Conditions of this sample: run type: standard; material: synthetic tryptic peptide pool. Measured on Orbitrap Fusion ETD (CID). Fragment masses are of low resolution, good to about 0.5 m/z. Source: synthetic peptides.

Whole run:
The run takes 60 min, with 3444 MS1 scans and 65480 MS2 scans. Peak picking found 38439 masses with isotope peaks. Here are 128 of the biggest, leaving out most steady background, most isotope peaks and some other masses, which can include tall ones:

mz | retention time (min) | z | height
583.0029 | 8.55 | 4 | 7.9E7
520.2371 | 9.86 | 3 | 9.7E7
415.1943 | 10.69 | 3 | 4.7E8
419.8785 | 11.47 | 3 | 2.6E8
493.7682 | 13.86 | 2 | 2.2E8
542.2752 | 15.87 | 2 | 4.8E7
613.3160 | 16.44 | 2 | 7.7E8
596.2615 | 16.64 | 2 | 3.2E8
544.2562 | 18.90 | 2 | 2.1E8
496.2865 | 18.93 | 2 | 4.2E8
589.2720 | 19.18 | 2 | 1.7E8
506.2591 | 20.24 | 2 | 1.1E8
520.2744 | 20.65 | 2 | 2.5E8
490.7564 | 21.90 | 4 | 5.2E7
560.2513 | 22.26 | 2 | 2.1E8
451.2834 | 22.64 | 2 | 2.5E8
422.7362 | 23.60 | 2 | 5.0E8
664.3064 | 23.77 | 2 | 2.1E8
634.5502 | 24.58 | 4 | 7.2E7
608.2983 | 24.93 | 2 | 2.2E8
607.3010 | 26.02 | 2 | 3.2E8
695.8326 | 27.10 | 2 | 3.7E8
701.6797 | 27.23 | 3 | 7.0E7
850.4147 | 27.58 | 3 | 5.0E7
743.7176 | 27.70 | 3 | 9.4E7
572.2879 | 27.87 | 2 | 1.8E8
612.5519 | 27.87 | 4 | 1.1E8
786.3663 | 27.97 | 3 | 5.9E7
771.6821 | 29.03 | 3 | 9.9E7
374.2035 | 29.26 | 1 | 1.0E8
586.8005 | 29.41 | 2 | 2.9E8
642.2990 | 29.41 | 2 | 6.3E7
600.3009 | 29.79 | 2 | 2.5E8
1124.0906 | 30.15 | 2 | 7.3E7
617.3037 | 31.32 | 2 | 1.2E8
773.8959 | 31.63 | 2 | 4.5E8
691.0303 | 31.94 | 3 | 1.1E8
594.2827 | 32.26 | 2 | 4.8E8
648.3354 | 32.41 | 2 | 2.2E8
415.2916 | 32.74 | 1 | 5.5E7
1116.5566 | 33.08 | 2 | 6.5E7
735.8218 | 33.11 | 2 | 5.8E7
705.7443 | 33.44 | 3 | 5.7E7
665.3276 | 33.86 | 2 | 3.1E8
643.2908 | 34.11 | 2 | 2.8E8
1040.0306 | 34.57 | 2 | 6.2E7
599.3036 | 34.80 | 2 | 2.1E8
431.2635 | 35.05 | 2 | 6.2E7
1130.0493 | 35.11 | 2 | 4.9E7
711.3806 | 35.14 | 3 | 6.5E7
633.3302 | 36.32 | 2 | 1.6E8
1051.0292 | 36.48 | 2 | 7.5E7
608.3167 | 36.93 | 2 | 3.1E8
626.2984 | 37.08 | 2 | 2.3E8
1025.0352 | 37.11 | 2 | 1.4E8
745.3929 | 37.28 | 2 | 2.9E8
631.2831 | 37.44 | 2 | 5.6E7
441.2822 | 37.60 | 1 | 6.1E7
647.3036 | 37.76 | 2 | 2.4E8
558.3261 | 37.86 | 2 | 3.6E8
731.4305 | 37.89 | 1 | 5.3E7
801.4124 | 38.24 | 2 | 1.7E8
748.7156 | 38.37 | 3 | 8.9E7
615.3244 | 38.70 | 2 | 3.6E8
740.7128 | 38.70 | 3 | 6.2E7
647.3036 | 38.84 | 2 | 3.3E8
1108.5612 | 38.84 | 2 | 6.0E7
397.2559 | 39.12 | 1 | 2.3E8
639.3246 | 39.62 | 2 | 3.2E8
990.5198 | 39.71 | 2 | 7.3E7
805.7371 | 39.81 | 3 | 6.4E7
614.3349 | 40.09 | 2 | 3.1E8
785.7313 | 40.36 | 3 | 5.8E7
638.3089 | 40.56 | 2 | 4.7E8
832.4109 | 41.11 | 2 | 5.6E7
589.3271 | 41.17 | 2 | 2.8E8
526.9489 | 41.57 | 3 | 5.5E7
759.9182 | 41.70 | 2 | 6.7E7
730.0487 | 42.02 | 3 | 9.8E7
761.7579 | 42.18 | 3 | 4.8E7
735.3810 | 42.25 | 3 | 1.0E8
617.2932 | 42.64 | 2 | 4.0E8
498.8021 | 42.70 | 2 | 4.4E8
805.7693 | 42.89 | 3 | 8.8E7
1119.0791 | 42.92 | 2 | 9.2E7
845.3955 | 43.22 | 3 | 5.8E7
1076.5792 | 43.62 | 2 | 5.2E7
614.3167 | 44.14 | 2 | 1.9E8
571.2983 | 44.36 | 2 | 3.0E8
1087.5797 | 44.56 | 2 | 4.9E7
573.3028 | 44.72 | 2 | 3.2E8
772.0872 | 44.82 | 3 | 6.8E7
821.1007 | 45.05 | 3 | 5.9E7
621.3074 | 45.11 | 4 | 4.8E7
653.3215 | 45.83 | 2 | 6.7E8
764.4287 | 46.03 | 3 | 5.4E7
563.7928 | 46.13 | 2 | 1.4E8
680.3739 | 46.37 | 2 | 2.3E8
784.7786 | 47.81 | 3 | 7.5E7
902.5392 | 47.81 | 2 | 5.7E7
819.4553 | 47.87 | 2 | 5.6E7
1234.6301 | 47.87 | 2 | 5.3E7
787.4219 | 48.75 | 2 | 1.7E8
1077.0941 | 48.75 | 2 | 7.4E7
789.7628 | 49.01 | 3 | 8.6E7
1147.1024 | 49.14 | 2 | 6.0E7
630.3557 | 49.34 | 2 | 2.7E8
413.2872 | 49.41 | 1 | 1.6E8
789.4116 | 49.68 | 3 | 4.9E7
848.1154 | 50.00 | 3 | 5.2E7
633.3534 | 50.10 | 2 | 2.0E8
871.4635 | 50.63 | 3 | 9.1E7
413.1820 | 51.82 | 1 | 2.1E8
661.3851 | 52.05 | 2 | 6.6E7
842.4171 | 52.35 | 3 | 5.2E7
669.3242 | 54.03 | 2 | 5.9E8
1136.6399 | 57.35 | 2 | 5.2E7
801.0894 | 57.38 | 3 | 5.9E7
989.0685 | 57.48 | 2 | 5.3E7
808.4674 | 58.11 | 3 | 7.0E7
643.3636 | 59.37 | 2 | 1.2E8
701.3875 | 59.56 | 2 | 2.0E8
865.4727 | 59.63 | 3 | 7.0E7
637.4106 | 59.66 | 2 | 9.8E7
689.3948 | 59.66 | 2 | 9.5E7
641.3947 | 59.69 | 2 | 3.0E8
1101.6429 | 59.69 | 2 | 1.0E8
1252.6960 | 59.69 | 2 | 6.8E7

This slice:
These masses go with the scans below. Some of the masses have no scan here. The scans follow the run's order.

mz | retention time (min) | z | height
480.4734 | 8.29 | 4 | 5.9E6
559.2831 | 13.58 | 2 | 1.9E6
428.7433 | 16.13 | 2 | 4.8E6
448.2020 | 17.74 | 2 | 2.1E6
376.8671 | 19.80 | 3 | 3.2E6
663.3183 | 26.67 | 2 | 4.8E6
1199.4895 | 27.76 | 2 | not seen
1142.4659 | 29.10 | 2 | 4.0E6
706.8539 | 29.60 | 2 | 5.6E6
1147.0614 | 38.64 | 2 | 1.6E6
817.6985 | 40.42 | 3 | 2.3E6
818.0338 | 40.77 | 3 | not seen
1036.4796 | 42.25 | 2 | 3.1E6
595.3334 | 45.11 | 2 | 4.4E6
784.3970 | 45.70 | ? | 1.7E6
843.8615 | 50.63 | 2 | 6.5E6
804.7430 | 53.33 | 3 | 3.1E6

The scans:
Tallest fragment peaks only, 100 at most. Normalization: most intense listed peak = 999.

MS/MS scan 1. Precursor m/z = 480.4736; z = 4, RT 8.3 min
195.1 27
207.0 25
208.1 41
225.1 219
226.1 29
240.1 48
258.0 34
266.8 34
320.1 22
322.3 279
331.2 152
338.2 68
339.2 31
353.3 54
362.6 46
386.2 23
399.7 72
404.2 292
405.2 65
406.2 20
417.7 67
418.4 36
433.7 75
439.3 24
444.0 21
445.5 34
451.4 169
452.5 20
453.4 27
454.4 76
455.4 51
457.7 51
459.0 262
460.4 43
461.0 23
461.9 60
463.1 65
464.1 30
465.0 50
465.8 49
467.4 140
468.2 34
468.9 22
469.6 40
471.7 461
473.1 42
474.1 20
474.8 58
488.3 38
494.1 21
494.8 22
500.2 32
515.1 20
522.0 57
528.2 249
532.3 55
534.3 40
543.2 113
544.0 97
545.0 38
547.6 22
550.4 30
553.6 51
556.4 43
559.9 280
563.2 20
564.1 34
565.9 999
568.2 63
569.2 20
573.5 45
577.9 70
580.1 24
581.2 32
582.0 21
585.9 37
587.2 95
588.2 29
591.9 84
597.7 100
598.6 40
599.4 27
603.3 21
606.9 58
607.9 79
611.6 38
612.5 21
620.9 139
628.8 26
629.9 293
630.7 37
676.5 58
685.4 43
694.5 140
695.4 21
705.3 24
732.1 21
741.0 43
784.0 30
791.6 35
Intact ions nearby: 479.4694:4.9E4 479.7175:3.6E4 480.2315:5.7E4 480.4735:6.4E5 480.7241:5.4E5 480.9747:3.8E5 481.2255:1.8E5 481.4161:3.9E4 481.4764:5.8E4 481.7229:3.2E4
Ion assignments: 404.2 y3, 532.3 y4, 331.2 y5++, 543.2 y9++, 451.4 y11+++, 528.2 y13+++, 225.1 b2, 338.2 b3, 568.2 b5, 705.3 b6, 629.9 b11++, 694.5 b12++, 591.9 b15+++, 620.9 b11-H2O++, 405.2 y3 isotope, 569.2 b5 isotope
Match: SHLTEHEHGTEEKPC(+57.02)K (99%)

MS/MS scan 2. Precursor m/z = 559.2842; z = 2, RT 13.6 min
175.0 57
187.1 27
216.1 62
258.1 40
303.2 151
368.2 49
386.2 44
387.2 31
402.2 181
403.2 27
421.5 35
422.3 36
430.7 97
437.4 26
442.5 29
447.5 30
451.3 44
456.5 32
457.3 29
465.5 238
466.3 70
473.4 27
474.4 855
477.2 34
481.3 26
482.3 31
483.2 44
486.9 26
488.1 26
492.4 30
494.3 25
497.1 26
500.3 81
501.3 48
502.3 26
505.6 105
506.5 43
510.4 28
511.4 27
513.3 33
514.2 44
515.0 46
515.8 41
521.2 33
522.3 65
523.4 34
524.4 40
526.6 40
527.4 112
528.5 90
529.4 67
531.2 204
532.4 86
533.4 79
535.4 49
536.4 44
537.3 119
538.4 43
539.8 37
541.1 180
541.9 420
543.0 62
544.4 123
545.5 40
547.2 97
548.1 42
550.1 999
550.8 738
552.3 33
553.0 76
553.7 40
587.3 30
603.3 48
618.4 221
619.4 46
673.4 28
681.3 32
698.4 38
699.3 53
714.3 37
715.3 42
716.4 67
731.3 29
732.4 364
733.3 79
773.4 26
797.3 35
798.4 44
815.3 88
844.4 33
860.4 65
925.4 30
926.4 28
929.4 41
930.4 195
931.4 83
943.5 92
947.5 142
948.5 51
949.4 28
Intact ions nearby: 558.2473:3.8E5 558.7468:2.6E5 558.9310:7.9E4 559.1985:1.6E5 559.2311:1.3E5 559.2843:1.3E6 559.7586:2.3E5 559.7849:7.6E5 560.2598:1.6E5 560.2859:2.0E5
Ion assignments: 175.0 y1, 303.2 y2, 402.2 y3, 531.2 y4, 618.4 y5, 732.4 y6, 860.4 y7, 430.7 y7++, 947.5 y8, 474.4 y8++, 258.1 b3, 386.2 b4, 500.3 b5, 587.3 b6, 716.4 b7, 815.3 b8, 943.5 b9, 513.3 y4-H2O, 714.3 y6-H2O, 715.3 y6-NH3, 929.4 y8-H2O, 930.4 y8-NH3, 368.2 b4-H2O, 482.3 b5-H2O, 483.2 b5-NH3, 698.4 b7-H2O, 699.3 b7-NH3, 798.4 b8-NH3, 925.4 b9-H2O, 550.1 precursor-H2O++, 403.2 y3 isotope, 532.4 y4 isotope, 619.4 y5 isotope, 733.3 y6 isotope, 931.4 y8-NH3 isotope, 948.5 y8 isotope
Match: GLSQNSEVQR (99%)

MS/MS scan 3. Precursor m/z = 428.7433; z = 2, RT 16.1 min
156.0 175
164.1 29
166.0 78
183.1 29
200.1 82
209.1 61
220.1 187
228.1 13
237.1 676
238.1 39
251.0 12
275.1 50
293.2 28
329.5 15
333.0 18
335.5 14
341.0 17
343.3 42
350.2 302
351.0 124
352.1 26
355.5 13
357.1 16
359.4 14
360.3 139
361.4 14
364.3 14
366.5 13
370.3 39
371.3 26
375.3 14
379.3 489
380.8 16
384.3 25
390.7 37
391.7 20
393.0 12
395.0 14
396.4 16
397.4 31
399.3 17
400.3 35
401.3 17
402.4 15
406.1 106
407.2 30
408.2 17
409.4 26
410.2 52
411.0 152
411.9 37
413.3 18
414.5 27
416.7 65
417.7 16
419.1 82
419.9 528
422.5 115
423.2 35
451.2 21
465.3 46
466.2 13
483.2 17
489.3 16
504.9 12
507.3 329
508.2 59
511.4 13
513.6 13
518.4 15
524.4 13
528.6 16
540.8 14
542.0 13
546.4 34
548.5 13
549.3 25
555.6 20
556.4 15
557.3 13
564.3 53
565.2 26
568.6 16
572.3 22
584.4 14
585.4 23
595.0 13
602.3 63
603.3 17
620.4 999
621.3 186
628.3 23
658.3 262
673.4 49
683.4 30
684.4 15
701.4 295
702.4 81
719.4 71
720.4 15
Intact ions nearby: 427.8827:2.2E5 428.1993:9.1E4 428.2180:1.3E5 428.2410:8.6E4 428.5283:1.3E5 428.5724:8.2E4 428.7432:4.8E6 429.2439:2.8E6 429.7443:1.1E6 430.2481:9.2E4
Ion assignments: 156.0 y1, 293.2 y2, 406.1 y3, 507.3 y4, 620.4 y5, 379.3 y6++, 237.1 b2, 350.2 b3, 451.2 b4, 564.3 b5, 701.4 b6, 275.1 y2-H2O, 602.3 y5-H2O, 220.1 b2-NH3, 546.4 b5-H2O, 683.4 b6-H2O, 209.1 a2, 423.2 a4, 673.4 a6, 419.9 precursor-H2O++, 407.2 y3 isotope, 508.2 y4 isotope, 565.2 b5 isotope, 603.3 y5-H2O isotope, 621.3 y5 isotope, 684.4 b6-H2O isotope, 702.4 b6 isotope
Match: VHITLHH (99%)

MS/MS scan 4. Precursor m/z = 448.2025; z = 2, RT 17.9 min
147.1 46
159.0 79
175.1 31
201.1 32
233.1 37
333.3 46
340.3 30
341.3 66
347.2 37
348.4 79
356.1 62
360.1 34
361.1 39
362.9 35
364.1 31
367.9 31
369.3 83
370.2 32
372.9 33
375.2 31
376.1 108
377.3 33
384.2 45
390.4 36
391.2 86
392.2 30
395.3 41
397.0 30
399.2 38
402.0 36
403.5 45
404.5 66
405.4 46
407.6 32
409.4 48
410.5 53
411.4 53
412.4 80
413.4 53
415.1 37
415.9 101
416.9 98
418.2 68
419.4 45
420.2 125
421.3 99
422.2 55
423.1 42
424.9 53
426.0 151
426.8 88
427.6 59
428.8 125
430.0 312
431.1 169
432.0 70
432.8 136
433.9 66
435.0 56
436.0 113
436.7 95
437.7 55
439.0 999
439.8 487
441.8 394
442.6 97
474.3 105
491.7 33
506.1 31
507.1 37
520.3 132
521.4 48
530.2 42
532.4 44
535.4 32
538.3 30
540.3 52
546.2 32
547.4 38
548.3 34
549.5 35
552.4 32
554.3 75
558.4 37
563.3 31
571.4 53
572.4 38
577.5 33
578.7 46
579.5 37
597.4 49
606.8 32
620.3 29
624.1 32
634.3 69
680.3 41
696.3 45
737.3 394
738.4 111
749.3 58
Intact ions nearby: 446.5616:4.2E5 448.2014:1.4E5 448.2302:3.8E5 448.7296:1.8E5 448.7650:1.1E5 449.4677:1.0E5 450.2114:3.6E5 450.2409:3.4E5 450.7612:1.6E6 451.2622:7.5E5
Ion assignments: 147.1 y1, 520.3 y4, 737.3 y6, 369.3 y6++, 159.0 b2, 376.1 b4, 620.3 b6, 749.3 b7, 439.0 precursor-H2O++, 377.3 b4 isotope, 521.4 y4 isotope, 738.4 y6 isotope
Match: SAGC(+57.02)PFEK (99%)

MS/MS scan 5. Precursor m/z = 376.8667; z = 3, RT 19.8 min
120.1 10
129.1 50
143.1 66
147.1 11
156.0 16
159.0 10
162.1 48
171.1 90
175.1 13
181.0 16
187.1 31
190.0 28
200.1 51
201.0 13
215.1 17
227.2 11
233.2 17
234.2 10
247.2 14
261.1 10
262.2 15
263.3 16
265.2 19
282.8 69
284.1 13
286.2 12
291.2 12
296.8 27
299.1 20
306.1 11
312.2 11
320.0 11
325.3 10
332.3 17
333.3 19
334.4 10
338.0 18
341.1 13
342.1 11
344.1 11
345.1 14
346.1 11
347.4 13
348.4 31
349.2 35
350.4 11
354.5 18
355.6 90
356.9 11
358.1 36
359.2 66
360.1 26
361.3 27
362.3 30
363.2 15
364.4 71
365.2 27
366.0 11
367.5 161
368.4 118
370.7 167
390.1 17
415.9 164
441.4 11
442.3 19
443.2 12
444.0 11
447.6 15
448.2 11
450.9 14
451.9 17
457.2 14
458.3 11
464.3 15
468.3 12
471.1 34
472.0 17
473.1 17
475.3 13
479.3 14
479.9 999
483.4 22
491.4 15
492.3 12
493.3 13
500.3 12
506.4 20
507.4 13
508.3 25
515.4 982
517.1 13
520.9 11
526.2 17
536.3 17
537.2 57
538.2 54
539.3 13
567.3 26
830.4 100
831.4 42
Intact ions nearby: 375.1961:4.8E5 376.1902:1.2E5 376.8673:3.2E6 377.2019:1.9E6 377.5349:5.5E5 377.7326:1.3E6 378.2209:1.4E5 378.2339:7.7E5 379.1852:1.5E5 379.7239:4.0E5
Ion assignments: 537.2 y4, 367.5 y6++, 830.4 y7, 415.9 y7++, 479.9 y8++, 515.4 y9++, 171.1 b2, 296.8 b6++, 370.7 b7++, 358.1 y6-H2O++, 143.1 a2, 831.4 y7 isotope
Match: VAKPPVM(+15.99)SFH (99%)

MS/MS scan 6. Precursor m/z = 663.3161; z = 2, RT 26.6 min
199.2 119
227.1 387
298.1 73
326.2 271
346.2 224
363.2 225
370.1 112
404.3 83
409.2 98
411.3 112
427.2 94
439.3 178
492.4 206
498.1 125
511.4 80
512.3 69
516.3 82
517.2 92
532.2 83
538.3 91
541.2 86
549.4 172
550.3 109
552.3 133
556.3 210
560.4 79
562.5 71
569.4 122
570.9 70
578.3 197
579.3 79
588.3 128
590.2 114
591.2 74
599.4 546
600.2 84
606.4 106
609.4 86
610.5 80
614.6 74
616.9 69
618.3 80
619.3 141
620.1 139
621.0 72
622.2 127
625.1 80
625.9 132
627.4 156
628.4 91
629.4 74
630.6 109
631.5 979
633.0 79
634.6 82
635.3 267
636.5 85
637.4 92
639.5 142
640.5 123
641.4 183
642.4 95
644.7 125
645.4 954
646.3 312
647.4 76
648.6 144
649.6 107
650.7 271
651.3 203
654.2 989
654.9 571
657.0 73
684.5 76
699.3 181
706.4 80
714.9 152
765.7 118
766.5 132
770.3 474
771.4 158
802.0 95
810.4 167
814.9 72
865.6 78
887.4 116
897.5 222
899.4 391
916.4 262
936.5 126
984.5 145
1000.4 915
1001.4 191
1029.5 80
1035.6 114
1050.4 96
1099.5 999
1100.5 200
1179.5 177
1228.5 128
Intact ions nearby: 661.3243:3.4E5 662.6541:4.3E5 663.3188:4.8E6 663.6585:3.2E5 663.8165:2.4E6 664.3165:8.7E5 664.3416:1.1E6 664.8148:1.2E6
Ion assignments: 439.3 y3, 552.3 y4, 699.3 y5, 770.3 y6, 899.4 y7, 1000.4 y8, 1099.5 y9, 1228.5 y10, 227.1 b2, 326.2 b3, 427.2 b4, 556.3 b5, 627.4 b6, 887.4 b8, 1050.4 b9, 1179.5 b10, 409.2 b4-H2O, 538.3 b5-H2O, 298.1 a3, 654.2 precursor-H2O++, 771.4 y6 isotope, 1001.4 y8 isotope, 1100.5 y9 isotope
Match: PEVTEAM(+15.99)LYEK (99%)

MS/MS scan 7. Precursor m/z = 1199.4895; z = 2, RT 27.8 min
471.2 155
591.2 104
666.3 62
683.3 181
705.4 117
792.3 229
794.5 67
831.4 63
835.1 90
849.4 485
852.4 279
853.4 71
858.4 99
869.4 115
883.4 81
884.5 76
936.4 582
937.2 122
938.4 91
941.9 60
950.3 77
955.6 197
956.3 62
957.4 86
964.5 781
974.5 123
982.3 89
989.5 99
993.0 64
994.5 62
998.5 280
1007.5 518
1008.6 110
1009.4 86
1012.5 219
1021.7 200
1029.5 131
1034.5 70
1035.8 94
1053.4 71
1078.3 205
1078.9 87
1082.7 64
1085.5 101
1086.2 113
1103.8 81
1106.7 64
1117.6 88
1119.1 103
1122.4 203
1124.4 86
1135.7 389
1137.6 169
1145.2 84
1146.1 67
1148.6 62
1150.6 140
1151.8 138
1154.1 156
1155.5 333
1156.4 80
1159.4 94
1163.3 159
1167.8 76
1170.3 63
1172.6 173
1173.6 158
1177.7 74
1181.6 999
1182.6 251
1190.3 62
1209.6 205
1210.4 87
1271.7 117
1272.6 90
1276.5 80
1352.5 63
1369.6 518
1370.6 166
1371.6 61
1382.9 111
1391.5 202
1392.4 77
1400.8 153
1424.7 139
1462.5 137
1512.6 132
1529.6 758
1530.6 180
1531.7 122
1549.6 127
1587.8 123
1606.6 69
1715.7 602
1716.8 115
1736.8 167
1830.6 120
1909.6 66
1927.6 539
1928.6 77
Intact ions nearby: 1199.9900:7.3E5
Ion assignments: 591.2 y5, 705.4 y6, 792.3 y7, 849.4 y8, 936.4 y9, 1007.5 y10, 1122.4 y11, 1209.6 y12, 1369.6 y13, 1529.6 y14, 1715.7 y15, 858.4 y15++, 1830.6 y16, 1927.6 y17, 964.5 y17++, 1021.7 y18++, 471.2 b4, 683.3 b6, 869.4 b7, 1029.5 b8, 1276.5 b10, 1391.5 b11, 1462.5 b12, 1549.6 b13, 1606.6 b14, 831.4 y8-H2O, 1352.5 y13-NH3, 1512.6 y14-NH3, 1909.6 y17-H2O, 666.3 b6-NH3, 852.4 b7-NH3, 1012.5 b8-NH3 or y18-H2O++, 853.4 b7-NH3 isotope, 1008.6 y10 isotope, 1210.4 y12 isotope, 1370.6 y13 isotope, 1392.4 b11 isotope, 1530.6 y14 isotope, 1716.8 y15 isotope, 1928.6 y17 isotope
Match: LENNPDWC(+57.02)C(+57.02)SDASGSNSESLR (99%)

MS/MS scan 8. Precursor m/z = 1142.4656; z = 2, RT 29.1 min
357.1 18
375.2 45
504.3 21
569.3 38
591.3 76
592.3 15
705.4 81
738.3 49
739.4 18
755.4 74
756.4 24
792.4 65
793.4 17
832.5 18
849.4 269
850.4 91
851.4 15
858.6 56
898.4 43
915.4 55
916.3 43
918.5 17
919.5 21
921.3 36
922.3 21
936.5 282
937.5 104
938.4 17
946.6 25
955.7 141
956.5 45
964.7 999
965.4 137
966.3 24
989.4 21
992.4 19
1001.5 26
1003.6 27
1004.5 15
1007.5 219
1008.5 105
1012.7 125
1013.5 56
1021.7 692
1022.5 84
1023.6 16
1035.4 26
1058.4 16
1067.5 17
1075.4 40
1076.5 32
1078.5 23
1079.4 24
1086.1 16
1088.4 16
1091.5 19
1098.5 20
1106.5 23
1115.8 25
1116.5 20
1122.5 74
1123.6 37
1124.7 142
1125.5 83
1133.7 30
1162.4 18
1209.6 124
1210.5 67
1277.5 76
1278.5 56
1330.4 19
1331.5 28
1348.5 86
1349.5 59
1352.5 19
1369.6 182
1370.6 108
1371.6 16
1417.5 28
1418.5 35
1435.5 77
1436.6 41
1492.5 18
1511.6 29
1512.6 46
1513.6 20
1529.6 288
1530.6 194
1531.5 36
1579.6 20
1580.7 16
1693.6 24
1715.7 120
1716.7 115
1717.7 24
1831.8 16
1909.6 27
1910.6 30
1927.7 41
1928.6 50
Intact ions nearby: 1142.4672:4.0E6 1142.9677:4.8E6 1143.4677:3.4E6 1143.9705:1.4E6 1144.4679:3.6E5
Compared with scan 7, the neutral mass is about 114.05 Da lighter. Shared peaks include that scan's y5, y6, y7, y8, y9, y10, y11 and y12. Shifted by that mass, divided by the ion's charge: that scan's b11 to 1277.5, b12 to 1348.5, b13 to 1435.5, y16 to 1716.7, y18++ to 964.7.
Ion assignments: 375.2 y3, 504.3 y4, 591.3 y5, 705.4 y6, 792.4 y7, 849.4 y8, 936.5 y9, 1007.5 y10, 1122.5 y11, 1209.6 y12, 1716.7 y16, 964.7 y18++, 1021.7 y19++, 1075.4 b9, 1277.5 b11, 1348.5 b12, 1435.5 b13, 1579.6 b15, 1693.6 b16, 919.5 y9-NH3, 1012.7 y19-H2O++, 1331.5 b12-NH3, 1417.5 b13-H2O, 1418.5 b13-NH3, 592.3 y5 isotope, 793.4 y7 isotope, 850.4 y8 isotope, 937.5 y9 isotope, 1008.5 y10 isotope, 1076.5 b9 isotope, 1123.6 y11 isotope, 1210.5 y12 isotope, 1278.5 b11 isotope, 1349.5 b12 isotope, 1436.6 b13 isotope, 1580.7 b15 isotope, 1717.7 y16 isotope
Match: LENNPDWCCSDASGSNSESLR (90%); or LENNPWDCCSDASGSNSESLR (5%)
The peaks leave doubt about the order of one residue pair.

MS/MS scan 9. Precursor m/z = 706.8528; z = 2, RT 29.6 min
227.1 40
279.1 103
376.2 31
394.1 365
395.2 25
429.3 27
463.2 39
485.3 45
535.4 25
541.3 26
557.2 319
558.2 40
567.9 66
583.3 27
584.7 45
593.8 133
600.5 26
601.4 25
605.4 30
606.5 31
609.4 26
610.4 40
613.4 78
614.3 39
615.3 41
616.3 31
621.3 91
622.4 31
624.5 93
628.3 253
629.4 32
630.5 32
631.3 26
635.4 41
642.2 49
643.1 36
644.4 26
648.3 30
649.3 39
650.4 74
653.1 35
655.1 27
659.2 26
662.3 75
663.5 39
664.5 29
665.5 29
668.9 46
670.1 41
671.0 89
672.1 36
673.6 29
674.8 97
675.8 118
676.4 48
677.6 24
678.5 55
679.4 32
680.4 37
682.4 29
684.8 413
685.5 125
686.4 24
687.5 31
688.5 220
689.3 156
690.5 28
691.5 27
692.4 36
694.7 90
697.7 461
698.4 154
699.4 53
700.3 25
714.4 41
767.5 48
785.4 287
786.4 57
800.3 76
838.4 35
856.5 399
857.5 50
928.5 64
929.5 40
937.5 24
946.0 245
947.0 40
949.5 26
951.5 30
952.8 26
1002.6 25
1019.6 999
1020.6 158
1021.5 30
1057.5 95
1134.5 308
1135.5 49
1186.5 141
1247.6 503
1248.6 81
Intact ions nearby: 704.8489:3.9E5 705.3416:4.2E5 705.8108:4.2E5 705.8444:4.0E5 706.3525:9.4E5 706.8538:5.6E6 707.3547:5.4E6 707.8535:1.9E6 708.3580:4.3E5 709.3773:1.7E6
Ion assignments: 279.1 y2, 394.1 y3, 557.2 y4, 628.3 y5, 800.3 y7, 928.5 y8, 1057.5 y9, 1186.5 y10, 593.8 y10++, 227.1 b2, 485.3 b4, 613.4 b5, 714.4 b6, 785.4 b7, 856.5 b8, 1019.6 b9, 1134.5 b10, 1247.6 b11, 624.5 b11++, 376.2 y3-H2O, 767.5 b7-H2O, 838.4 b8-H2O, 1002.6 b9-NH3, 697.7 precursor-H2O++, 395.2 y3 isotope, 558.2 y4 isotope, 614.3 b5 isotope, 629.4 y5 isotope, 786.4 b7 isotope, 857.5 b8 isotope, 929.5 y8 isotope, 1020.6 b9 isotope, 1135.5 b10 isotope, 1248.6 b11 isotope
Match: ILEEKTAAYDIM(+15.99) (99%)

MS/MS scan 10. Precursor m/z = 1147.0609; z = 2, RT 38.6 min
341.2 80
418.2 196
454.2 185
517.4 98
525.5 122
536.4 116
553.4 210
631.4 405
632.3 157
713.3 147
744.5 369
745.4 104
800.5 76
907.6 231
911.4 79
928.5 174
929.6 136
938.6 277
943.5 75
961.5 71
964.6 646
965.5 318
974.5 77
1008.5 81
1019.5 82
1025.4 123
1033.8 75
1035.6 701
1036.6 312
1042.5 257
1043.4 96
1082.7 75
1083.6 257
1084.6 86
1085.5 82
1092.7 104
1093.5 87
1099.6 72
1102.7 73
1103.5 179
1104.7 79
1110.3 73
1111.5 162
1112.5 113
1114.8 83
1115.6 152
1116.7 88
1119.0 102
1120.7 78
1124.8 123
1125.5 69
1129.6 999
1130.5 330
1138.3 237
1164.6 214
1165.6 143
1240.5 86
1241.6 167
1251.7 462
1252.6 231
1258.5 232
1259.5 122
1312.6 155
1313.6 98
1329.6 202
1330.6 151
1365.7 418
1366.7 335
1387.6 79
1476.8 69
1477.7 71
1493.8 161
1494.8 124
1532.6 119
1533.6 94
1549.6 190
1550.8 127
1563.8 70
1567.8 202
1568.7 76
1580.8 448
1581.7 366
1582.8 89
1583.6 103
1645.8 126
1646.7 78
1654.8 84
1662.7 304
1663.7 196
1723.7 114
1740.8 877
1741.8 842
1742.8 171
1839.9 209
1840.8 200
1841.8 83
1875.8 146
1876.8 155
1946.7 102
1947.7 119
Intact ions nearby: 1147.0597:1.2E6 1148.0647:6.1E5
Ion assignments: 418.2 y4, 517.4 y5, 631.4 y6, 744.5 y7, 907.6 y8, 964.6 y9, 1035.6 y10, 1164.6 y11, 1251.7 y12, 1365.7 y13, 1493.8 y14, 1580.8 y15, 1740.8 y16, 1839.9 y17, 341.2 b3, 454.2 b4, 553.4 b5, 713.3 b6, 800.5 b7, 928.5 b8, 1042.5 b9, 1129.6 b10, 1258.5 b11, 1329.6 b12, 1549.6 b14, 1662.7 b15, 1875.8 b17, 1476.8 y14-NH3, 1563.8 y15-NH3, 536.4 b5-NH3, 911.4 b8-NH3, 1025.4 b9-NH3, 1111.5 b10-H2O, 1240.5 b11-H2O, 1241.6 b11-NH3, 1312.6 b12-NH3, 1532.6 b14-NH3, 1645.8 b15-NH3, 1138.3 precursor-H2O++, 632.3 y6 isotope, 745.4 y7 isotope, 965.5 y9 isotope, 1036.6 y10 isotope, 1043.4 b9 isotope, 1130.5 b10 isotope, 1165.6 y11 isotope, 1252.6 y12 isotope, 1259.5 b11 isotope, 1313.6 b12-NH3 isotope, 1330.6 b12 isotope, 1366.7 y13 isotope, 1477.7 y14-NH3 isotope, 1494.8 y14 isotope, 1533.6 b14-NH3 isotope, 1550.8 b14 isotope, 1581.7 y15 isotope, 1646.7 b15-NH3 isotope, 1663.7 b15 isotope, 1741.8 y16 isotope, 1840.8 y17 isotope, 1876.8 b17 isotope
Match: PENLVC(+57.02)SQNSEAGYINVASLK (99%)

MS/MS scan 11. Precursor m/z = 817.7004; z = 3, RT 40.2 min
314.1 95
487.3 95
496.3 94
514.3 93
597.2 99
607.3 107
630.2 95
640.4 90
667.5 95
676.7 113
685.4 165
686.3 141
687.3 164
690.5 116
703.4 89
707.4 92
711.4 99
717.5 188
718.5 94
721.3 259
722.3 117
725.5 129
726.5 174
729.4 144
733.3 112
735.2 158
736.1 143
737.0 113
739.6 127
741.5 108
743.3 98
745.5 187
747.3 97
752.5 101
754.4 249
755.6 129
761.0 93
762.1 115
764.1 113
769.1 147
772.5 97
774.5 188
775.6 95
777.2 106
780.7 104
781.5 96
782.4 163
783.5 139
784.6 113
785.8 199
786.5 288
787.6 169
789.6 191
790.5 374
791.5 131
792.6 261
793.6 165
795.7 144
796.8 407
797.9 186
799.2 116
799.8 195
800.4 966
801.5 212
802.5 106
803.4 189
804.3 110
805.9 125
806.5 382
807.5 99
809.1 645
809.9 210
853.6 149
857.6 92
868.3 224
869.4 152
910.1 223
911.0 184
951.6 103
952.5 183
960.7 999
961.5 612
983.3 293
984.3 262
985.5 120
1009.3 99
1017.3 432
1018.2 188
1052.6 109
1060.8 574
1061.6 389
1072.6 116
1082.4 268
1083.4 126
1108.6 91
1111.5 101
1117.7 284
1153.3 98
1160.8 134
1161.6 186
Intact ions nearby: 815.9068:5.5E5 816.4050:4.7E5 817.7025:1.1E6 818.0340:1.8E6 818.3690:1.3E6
Ion assignments: 607.3 y5, 721.3 y6, 868.3 y7, 983.3 y8, 1082.4 y9, 910.1 y16++, 960.7 y17++, 1017.3 y18++, 1060.8 y19++, 1160.8 y21++, 747.3 b7, 685.4 b13++, 792.6 b15++, 729.4 b7-H2O, 722.3 y6 isotope, 869.4 y7 isotope, 1083.4 y9 isotope
Match: MSLSITNNGHSVQVDFNDSDDR (99%)

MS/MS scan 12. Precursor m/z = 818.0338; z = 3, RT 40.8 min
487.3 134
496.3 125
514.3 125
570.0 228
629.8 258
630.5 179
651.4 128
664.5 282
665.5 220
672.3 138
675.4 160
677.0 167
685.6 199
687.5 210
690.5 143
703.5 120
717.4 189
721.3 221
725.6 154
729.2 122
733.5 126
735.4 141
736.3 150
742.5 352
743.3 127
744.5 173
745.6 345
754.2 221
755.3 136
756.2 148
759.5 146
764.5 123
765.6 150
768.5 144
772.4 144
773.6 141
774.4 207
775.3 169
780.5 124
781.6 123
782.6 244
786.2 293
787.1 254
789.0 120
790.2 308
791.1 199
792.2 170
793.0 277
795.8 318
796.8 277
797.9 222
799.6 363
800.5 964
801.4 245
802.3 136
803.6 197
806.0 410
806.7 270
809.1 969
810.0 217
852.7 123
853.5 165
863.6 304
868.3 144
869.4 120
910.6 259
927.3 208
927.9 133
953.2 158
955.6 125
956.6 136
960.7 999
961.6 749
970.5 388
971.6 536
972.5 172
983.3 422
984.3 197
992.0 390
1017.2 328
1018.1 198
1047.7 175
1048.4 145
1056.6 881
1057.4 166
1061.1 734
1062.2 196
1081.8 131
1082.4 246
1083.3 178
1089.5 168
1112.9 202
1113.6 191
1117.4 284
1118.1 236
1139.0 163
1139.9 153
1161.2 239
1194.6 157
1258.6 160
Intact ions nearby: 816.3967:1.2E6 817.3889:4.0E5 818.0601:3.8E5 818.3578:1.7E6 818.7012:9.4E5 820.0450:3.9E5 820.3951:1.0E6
Compared with scan 11, the neutral mass is about 1.00 Da heavier. Shared peaks include scan 11's y7, y8, y9, y16++, y17++, y18++, y19++ and y21++.
Ion assignments: 721.3 y6, 868.3 y7, 983.3 y8, 1082.4 y9, 795.8 y14++, 853.5 y15++, 910.6 y16++, 960.7 y17++, 1017.2 y18++, 1061.1 y19++, 745.6 y20+++, 1161.2 y21++, 1056.6 b10, 735.4 b14++, 793.0 b15++, 514.3 b5-H2O, 984.3 y8 isotope, 1057.4 b10 isotope, 1083.3 y9 isotope
Match: MSLSITNN(+0.98)GHSVQVDFNDSDDR (75%); or MSLSITN(+0.98)NGHSVQVDFNDSDDR (5%)
Positional isomers that this scan does not fully resolve.

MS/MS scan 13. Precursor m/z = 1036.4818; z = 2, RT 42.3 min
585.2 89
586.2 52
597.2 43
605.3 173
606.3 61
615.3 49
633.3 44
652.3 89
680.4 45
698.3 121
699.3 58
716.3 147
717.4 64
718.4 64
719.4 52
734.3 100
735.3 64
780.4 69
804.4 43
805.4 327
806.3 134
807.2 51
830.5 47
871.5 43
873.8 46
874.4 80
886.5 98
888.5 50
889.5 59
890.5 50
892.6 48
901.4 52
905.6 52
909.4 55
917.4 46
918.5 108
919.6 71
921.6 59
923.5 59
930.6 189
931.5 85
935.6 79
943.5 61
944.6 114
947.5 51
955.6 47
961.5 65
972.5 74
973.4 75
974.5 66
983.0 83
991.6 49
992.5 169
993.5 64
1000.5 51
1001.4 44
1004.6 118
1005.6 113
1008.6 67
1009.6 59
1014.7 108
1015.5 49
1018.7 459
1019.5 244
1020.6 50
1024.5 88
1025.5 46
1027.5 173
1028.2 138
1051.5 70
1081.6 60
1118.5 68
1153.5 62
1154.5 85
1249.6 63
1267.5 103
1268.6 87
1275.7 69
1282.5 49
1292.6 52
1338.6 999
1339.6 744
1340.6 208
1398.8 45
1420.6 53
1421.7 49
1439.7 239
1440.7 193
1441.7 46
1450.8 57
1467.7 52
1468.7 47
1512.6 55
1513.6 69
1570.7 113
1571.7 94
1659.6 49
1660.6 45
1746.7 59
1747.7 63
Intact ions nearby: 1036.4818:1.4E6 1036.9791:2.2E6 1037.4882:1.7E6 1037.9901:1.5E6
Ion assignments: 605.3 y5, 718.4 y6, 805.4 y7, 918.5 y8, 1338.6 y11, 1439.7 y12, 1570.7 y13, 944.6 y16++, 633.3 b6, 734.3 b7, 991.6 b9, 1154.5 b10, 1267.5 b11, 1467.7 b13, 615.3 b6-H2O, 716.3 b7-H2O, 973.4 b9-H2O, 1249.6 b11-H2O, 1027.5 precursor-H2O++, 606.3 y5 isotope, 717.4 b7-H2O isotope, 806.3 y7 isotope, 919.6 y8 isotope, 1268.6 b11 isotope, 1339.6 y11 isotope, 1440.7 y12 isotope, 1468.7 b13 isotope, 1571.7 y13 isotope
Match: ALSTEMTPC(+57.02)YISLSEDVR (90%)

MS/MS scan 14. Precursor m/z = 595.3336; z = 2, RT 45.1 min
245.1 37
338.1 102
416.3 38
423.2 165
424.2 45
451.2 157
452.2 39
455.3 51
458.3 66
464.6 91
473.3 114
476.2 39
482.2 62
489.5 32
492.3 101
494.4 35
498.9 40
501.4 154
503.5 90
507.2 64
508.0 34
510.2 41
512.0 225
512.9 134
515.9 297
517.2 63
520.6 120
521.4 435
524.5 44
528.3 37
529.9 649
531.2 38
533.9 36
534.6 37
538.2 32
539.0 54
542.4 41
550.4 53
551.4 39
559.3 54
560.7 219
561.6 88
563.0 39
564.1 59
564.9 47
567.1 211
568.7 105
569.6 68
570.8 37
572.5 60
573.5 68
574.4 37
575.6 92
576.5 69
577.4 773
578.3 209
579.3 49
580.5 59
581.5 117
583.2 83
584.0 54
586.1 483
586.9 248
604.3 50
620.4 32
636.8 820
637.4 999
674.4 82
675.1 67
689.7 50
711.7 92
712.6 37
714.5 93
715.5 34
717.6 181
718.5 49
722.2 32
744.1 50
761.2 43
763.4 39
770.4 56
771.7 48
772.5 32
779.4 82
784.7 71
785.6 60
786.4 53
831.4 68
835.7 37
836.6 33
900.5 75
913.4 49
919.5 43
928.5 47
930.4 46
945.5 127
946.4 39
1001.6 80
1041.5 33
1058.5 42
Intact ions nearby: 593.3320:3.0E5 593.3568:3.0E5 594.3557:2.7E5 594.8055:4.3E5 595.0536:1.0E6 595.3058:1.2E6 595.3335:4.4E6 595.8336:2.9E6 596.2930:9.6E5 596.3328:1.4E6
Ion assignments: 245.1 y2, 473.3 y4, 714.5 y6, 900.5 y7, 1001.6 y8, 501.4 y8++, 476.2 b4, 604.3 b5, 717.6 b6, 831.4 b7, 945.5 b8, 1058.5 b9, 529.9 b9++, 455.3 y4-H2O, 492.3 y8-H2O++, 458.3 b4-H2O, 928.5 b8-NH3, 586.1 precursor-H2O++, 715.5 y6 isotope, 718.5 b6 isotope, 946.4 b8 isotope
Match: STTWKLNNLL (99%)

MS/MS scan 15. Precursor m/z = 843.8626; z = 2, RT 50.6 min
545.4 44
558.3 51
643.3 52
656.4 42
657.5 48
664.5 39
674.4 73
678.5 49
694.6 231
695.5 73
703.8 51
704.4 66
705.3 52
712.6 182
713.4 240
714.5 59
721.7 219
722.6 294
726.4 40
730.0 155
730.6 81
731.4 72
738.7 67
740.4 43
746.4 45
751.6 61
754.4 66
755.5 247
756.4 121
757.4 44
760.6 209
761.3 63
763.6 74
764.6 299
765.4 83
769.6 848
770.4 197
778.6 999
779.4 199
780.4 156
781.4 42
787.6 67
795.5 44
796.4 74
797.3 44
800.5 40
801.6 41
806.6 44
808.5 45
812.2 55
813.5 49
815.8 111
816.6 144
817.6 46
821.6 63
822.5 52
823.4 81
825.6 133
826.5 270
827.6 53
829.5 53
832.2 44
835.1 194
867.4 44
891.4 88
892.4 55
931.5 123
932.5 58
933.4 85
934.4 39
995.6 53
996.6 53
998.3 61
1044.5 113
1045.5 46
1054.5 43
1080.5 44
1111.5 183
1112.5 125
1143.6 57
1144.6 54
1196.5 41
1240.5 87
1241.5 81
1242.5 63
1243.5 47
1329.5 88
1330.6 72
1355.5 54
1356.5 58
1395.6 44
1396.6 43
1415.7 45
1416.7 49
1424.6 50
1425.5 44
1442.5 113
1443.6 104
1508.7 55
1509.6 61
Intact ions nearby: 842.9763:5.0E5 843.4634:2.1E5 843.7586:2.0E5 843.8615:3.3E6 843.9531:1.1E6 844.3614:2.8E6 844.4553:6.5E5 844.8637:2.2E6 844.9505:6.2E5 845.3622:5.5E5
Ion assignments: 754.4 y6, 891.4 y7, 1054.5 y8, 1111.5 y9, 1329.5 y11, 730.0 y12++, 796.4 b7, 933.4 b8, 1080.5 b9, 1240.5 b10, 1355.5 b11, 1442.5 b12, 721.7 b12++, 778.6 b13++, 558.3 b5-H2O, 1424.6 b12-H2O, 769.6 b13-H2O++, 835.1 precursor-H2O++, 797.3 b7 isotope, 892.4 y7 isotope, 934.4 b8 isotope, 1112.5 y9 isotope, 1241.5 b10 isotope, 1330.6 y11 isotope, 1425.5 b12-H2O isotope, 1443.6 b12 isotope
Match: DLESMGYHFC(+57.02)DSLL (99%)

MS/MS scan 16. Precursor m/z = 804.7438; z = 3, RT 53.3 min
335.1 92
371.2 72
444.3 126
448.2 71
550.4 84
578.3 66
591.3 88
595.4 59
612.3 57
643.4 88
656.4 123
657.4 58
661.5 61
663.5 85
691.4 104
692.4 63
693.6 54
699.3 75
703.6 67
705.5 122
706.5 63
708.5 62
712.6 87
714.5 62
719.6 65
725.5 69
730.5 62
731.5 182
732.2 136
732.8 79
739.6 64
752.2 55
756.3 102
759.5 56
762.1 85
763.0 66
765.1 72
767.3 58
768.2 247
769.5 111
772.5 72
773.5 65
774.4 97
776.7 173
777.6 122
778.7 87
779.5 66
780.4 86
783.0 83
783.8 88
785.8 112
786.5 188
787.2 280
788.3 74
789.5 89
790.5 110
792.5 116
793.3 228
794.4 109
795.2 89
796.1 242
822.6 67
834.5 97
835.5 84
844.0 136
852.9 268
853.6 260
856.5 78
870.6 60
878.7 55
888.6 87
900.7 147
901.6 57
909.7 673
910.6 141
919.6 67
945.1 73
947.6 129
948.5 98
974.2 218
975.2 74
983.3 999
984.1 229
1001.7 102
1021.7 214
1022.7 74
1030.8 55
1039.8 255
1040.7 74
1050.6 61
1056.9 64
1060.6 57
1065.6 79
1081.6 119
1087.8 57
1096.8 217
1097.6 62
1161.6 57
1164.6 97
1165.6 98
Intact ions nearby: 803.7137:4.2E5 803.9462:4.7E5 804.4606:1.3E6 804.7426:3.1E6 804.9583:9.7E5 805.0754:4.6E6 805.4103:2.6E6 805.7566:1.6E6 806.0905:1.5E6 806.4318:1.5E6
Ion assignments: 371.2 y3, 656.4 y6, 769.5 y7, 856.5 y8, 1050.6 y10, 768.2 y14++, 852.9 y16++, 909.7 y17++, 983.3 y18++, 1039.8 y19++, 1096.8 y20++, 335.1 b3, 448.2 b4, 595.4 b5, 708.5 b6, 822.6 b15++, 1021.7 b19++, 578.3 b5-NH3, 691.4 b6-NH3, 789.5 b7-H2O, 790.5 b7-NH3, 657.4 y6 isotope
Match: GYNLFLVAAHEFGHSLGLDHSK (99%)

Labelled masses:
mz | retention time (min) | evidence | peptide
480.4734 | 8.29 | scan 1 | SHLTEHEHGTEEKPC(+57.02)K
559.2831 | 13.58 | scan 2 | GLSQNSEVQR
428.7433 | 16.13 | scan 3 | VHITLHH
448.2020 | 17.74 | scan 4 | SAGC(+57.02)PFEK
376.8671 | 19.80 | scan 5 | VAKPPVM(+15.99)SFH
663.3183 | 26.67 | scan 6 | PEVTEAM(+15.99)LYEK
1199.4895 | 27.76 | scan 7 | LENNPDWC(+57.02)C(+57.02)SDASGSNSESLR
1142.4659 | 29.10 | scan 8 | LENNPDWCCSDASGSNSESLR
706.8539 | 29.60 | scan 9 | ILEEKTAAYDIM(+15.99)
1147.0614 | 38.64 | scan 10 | PENLVC(+57.02)SQNSEAGYINVASLK
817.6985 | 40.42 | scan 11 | MSLSITNNGHSVQVDFNDSDDR
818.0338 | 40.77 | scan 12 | MSLSITNN(+0.98)GHSVQVDFNDSDDR (site uncertain)
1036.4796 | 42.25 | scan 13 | ALSTEMTPC(+57.02)YISLSEDVR
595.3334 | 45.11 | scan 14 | STTWKLNNLL
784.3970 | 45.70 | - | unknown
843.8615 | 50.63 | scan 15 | DLESMGYHFC(+57.02)DSLL
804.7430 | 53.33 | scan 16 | GYNLFLVAAHEFGHSLGLDHSK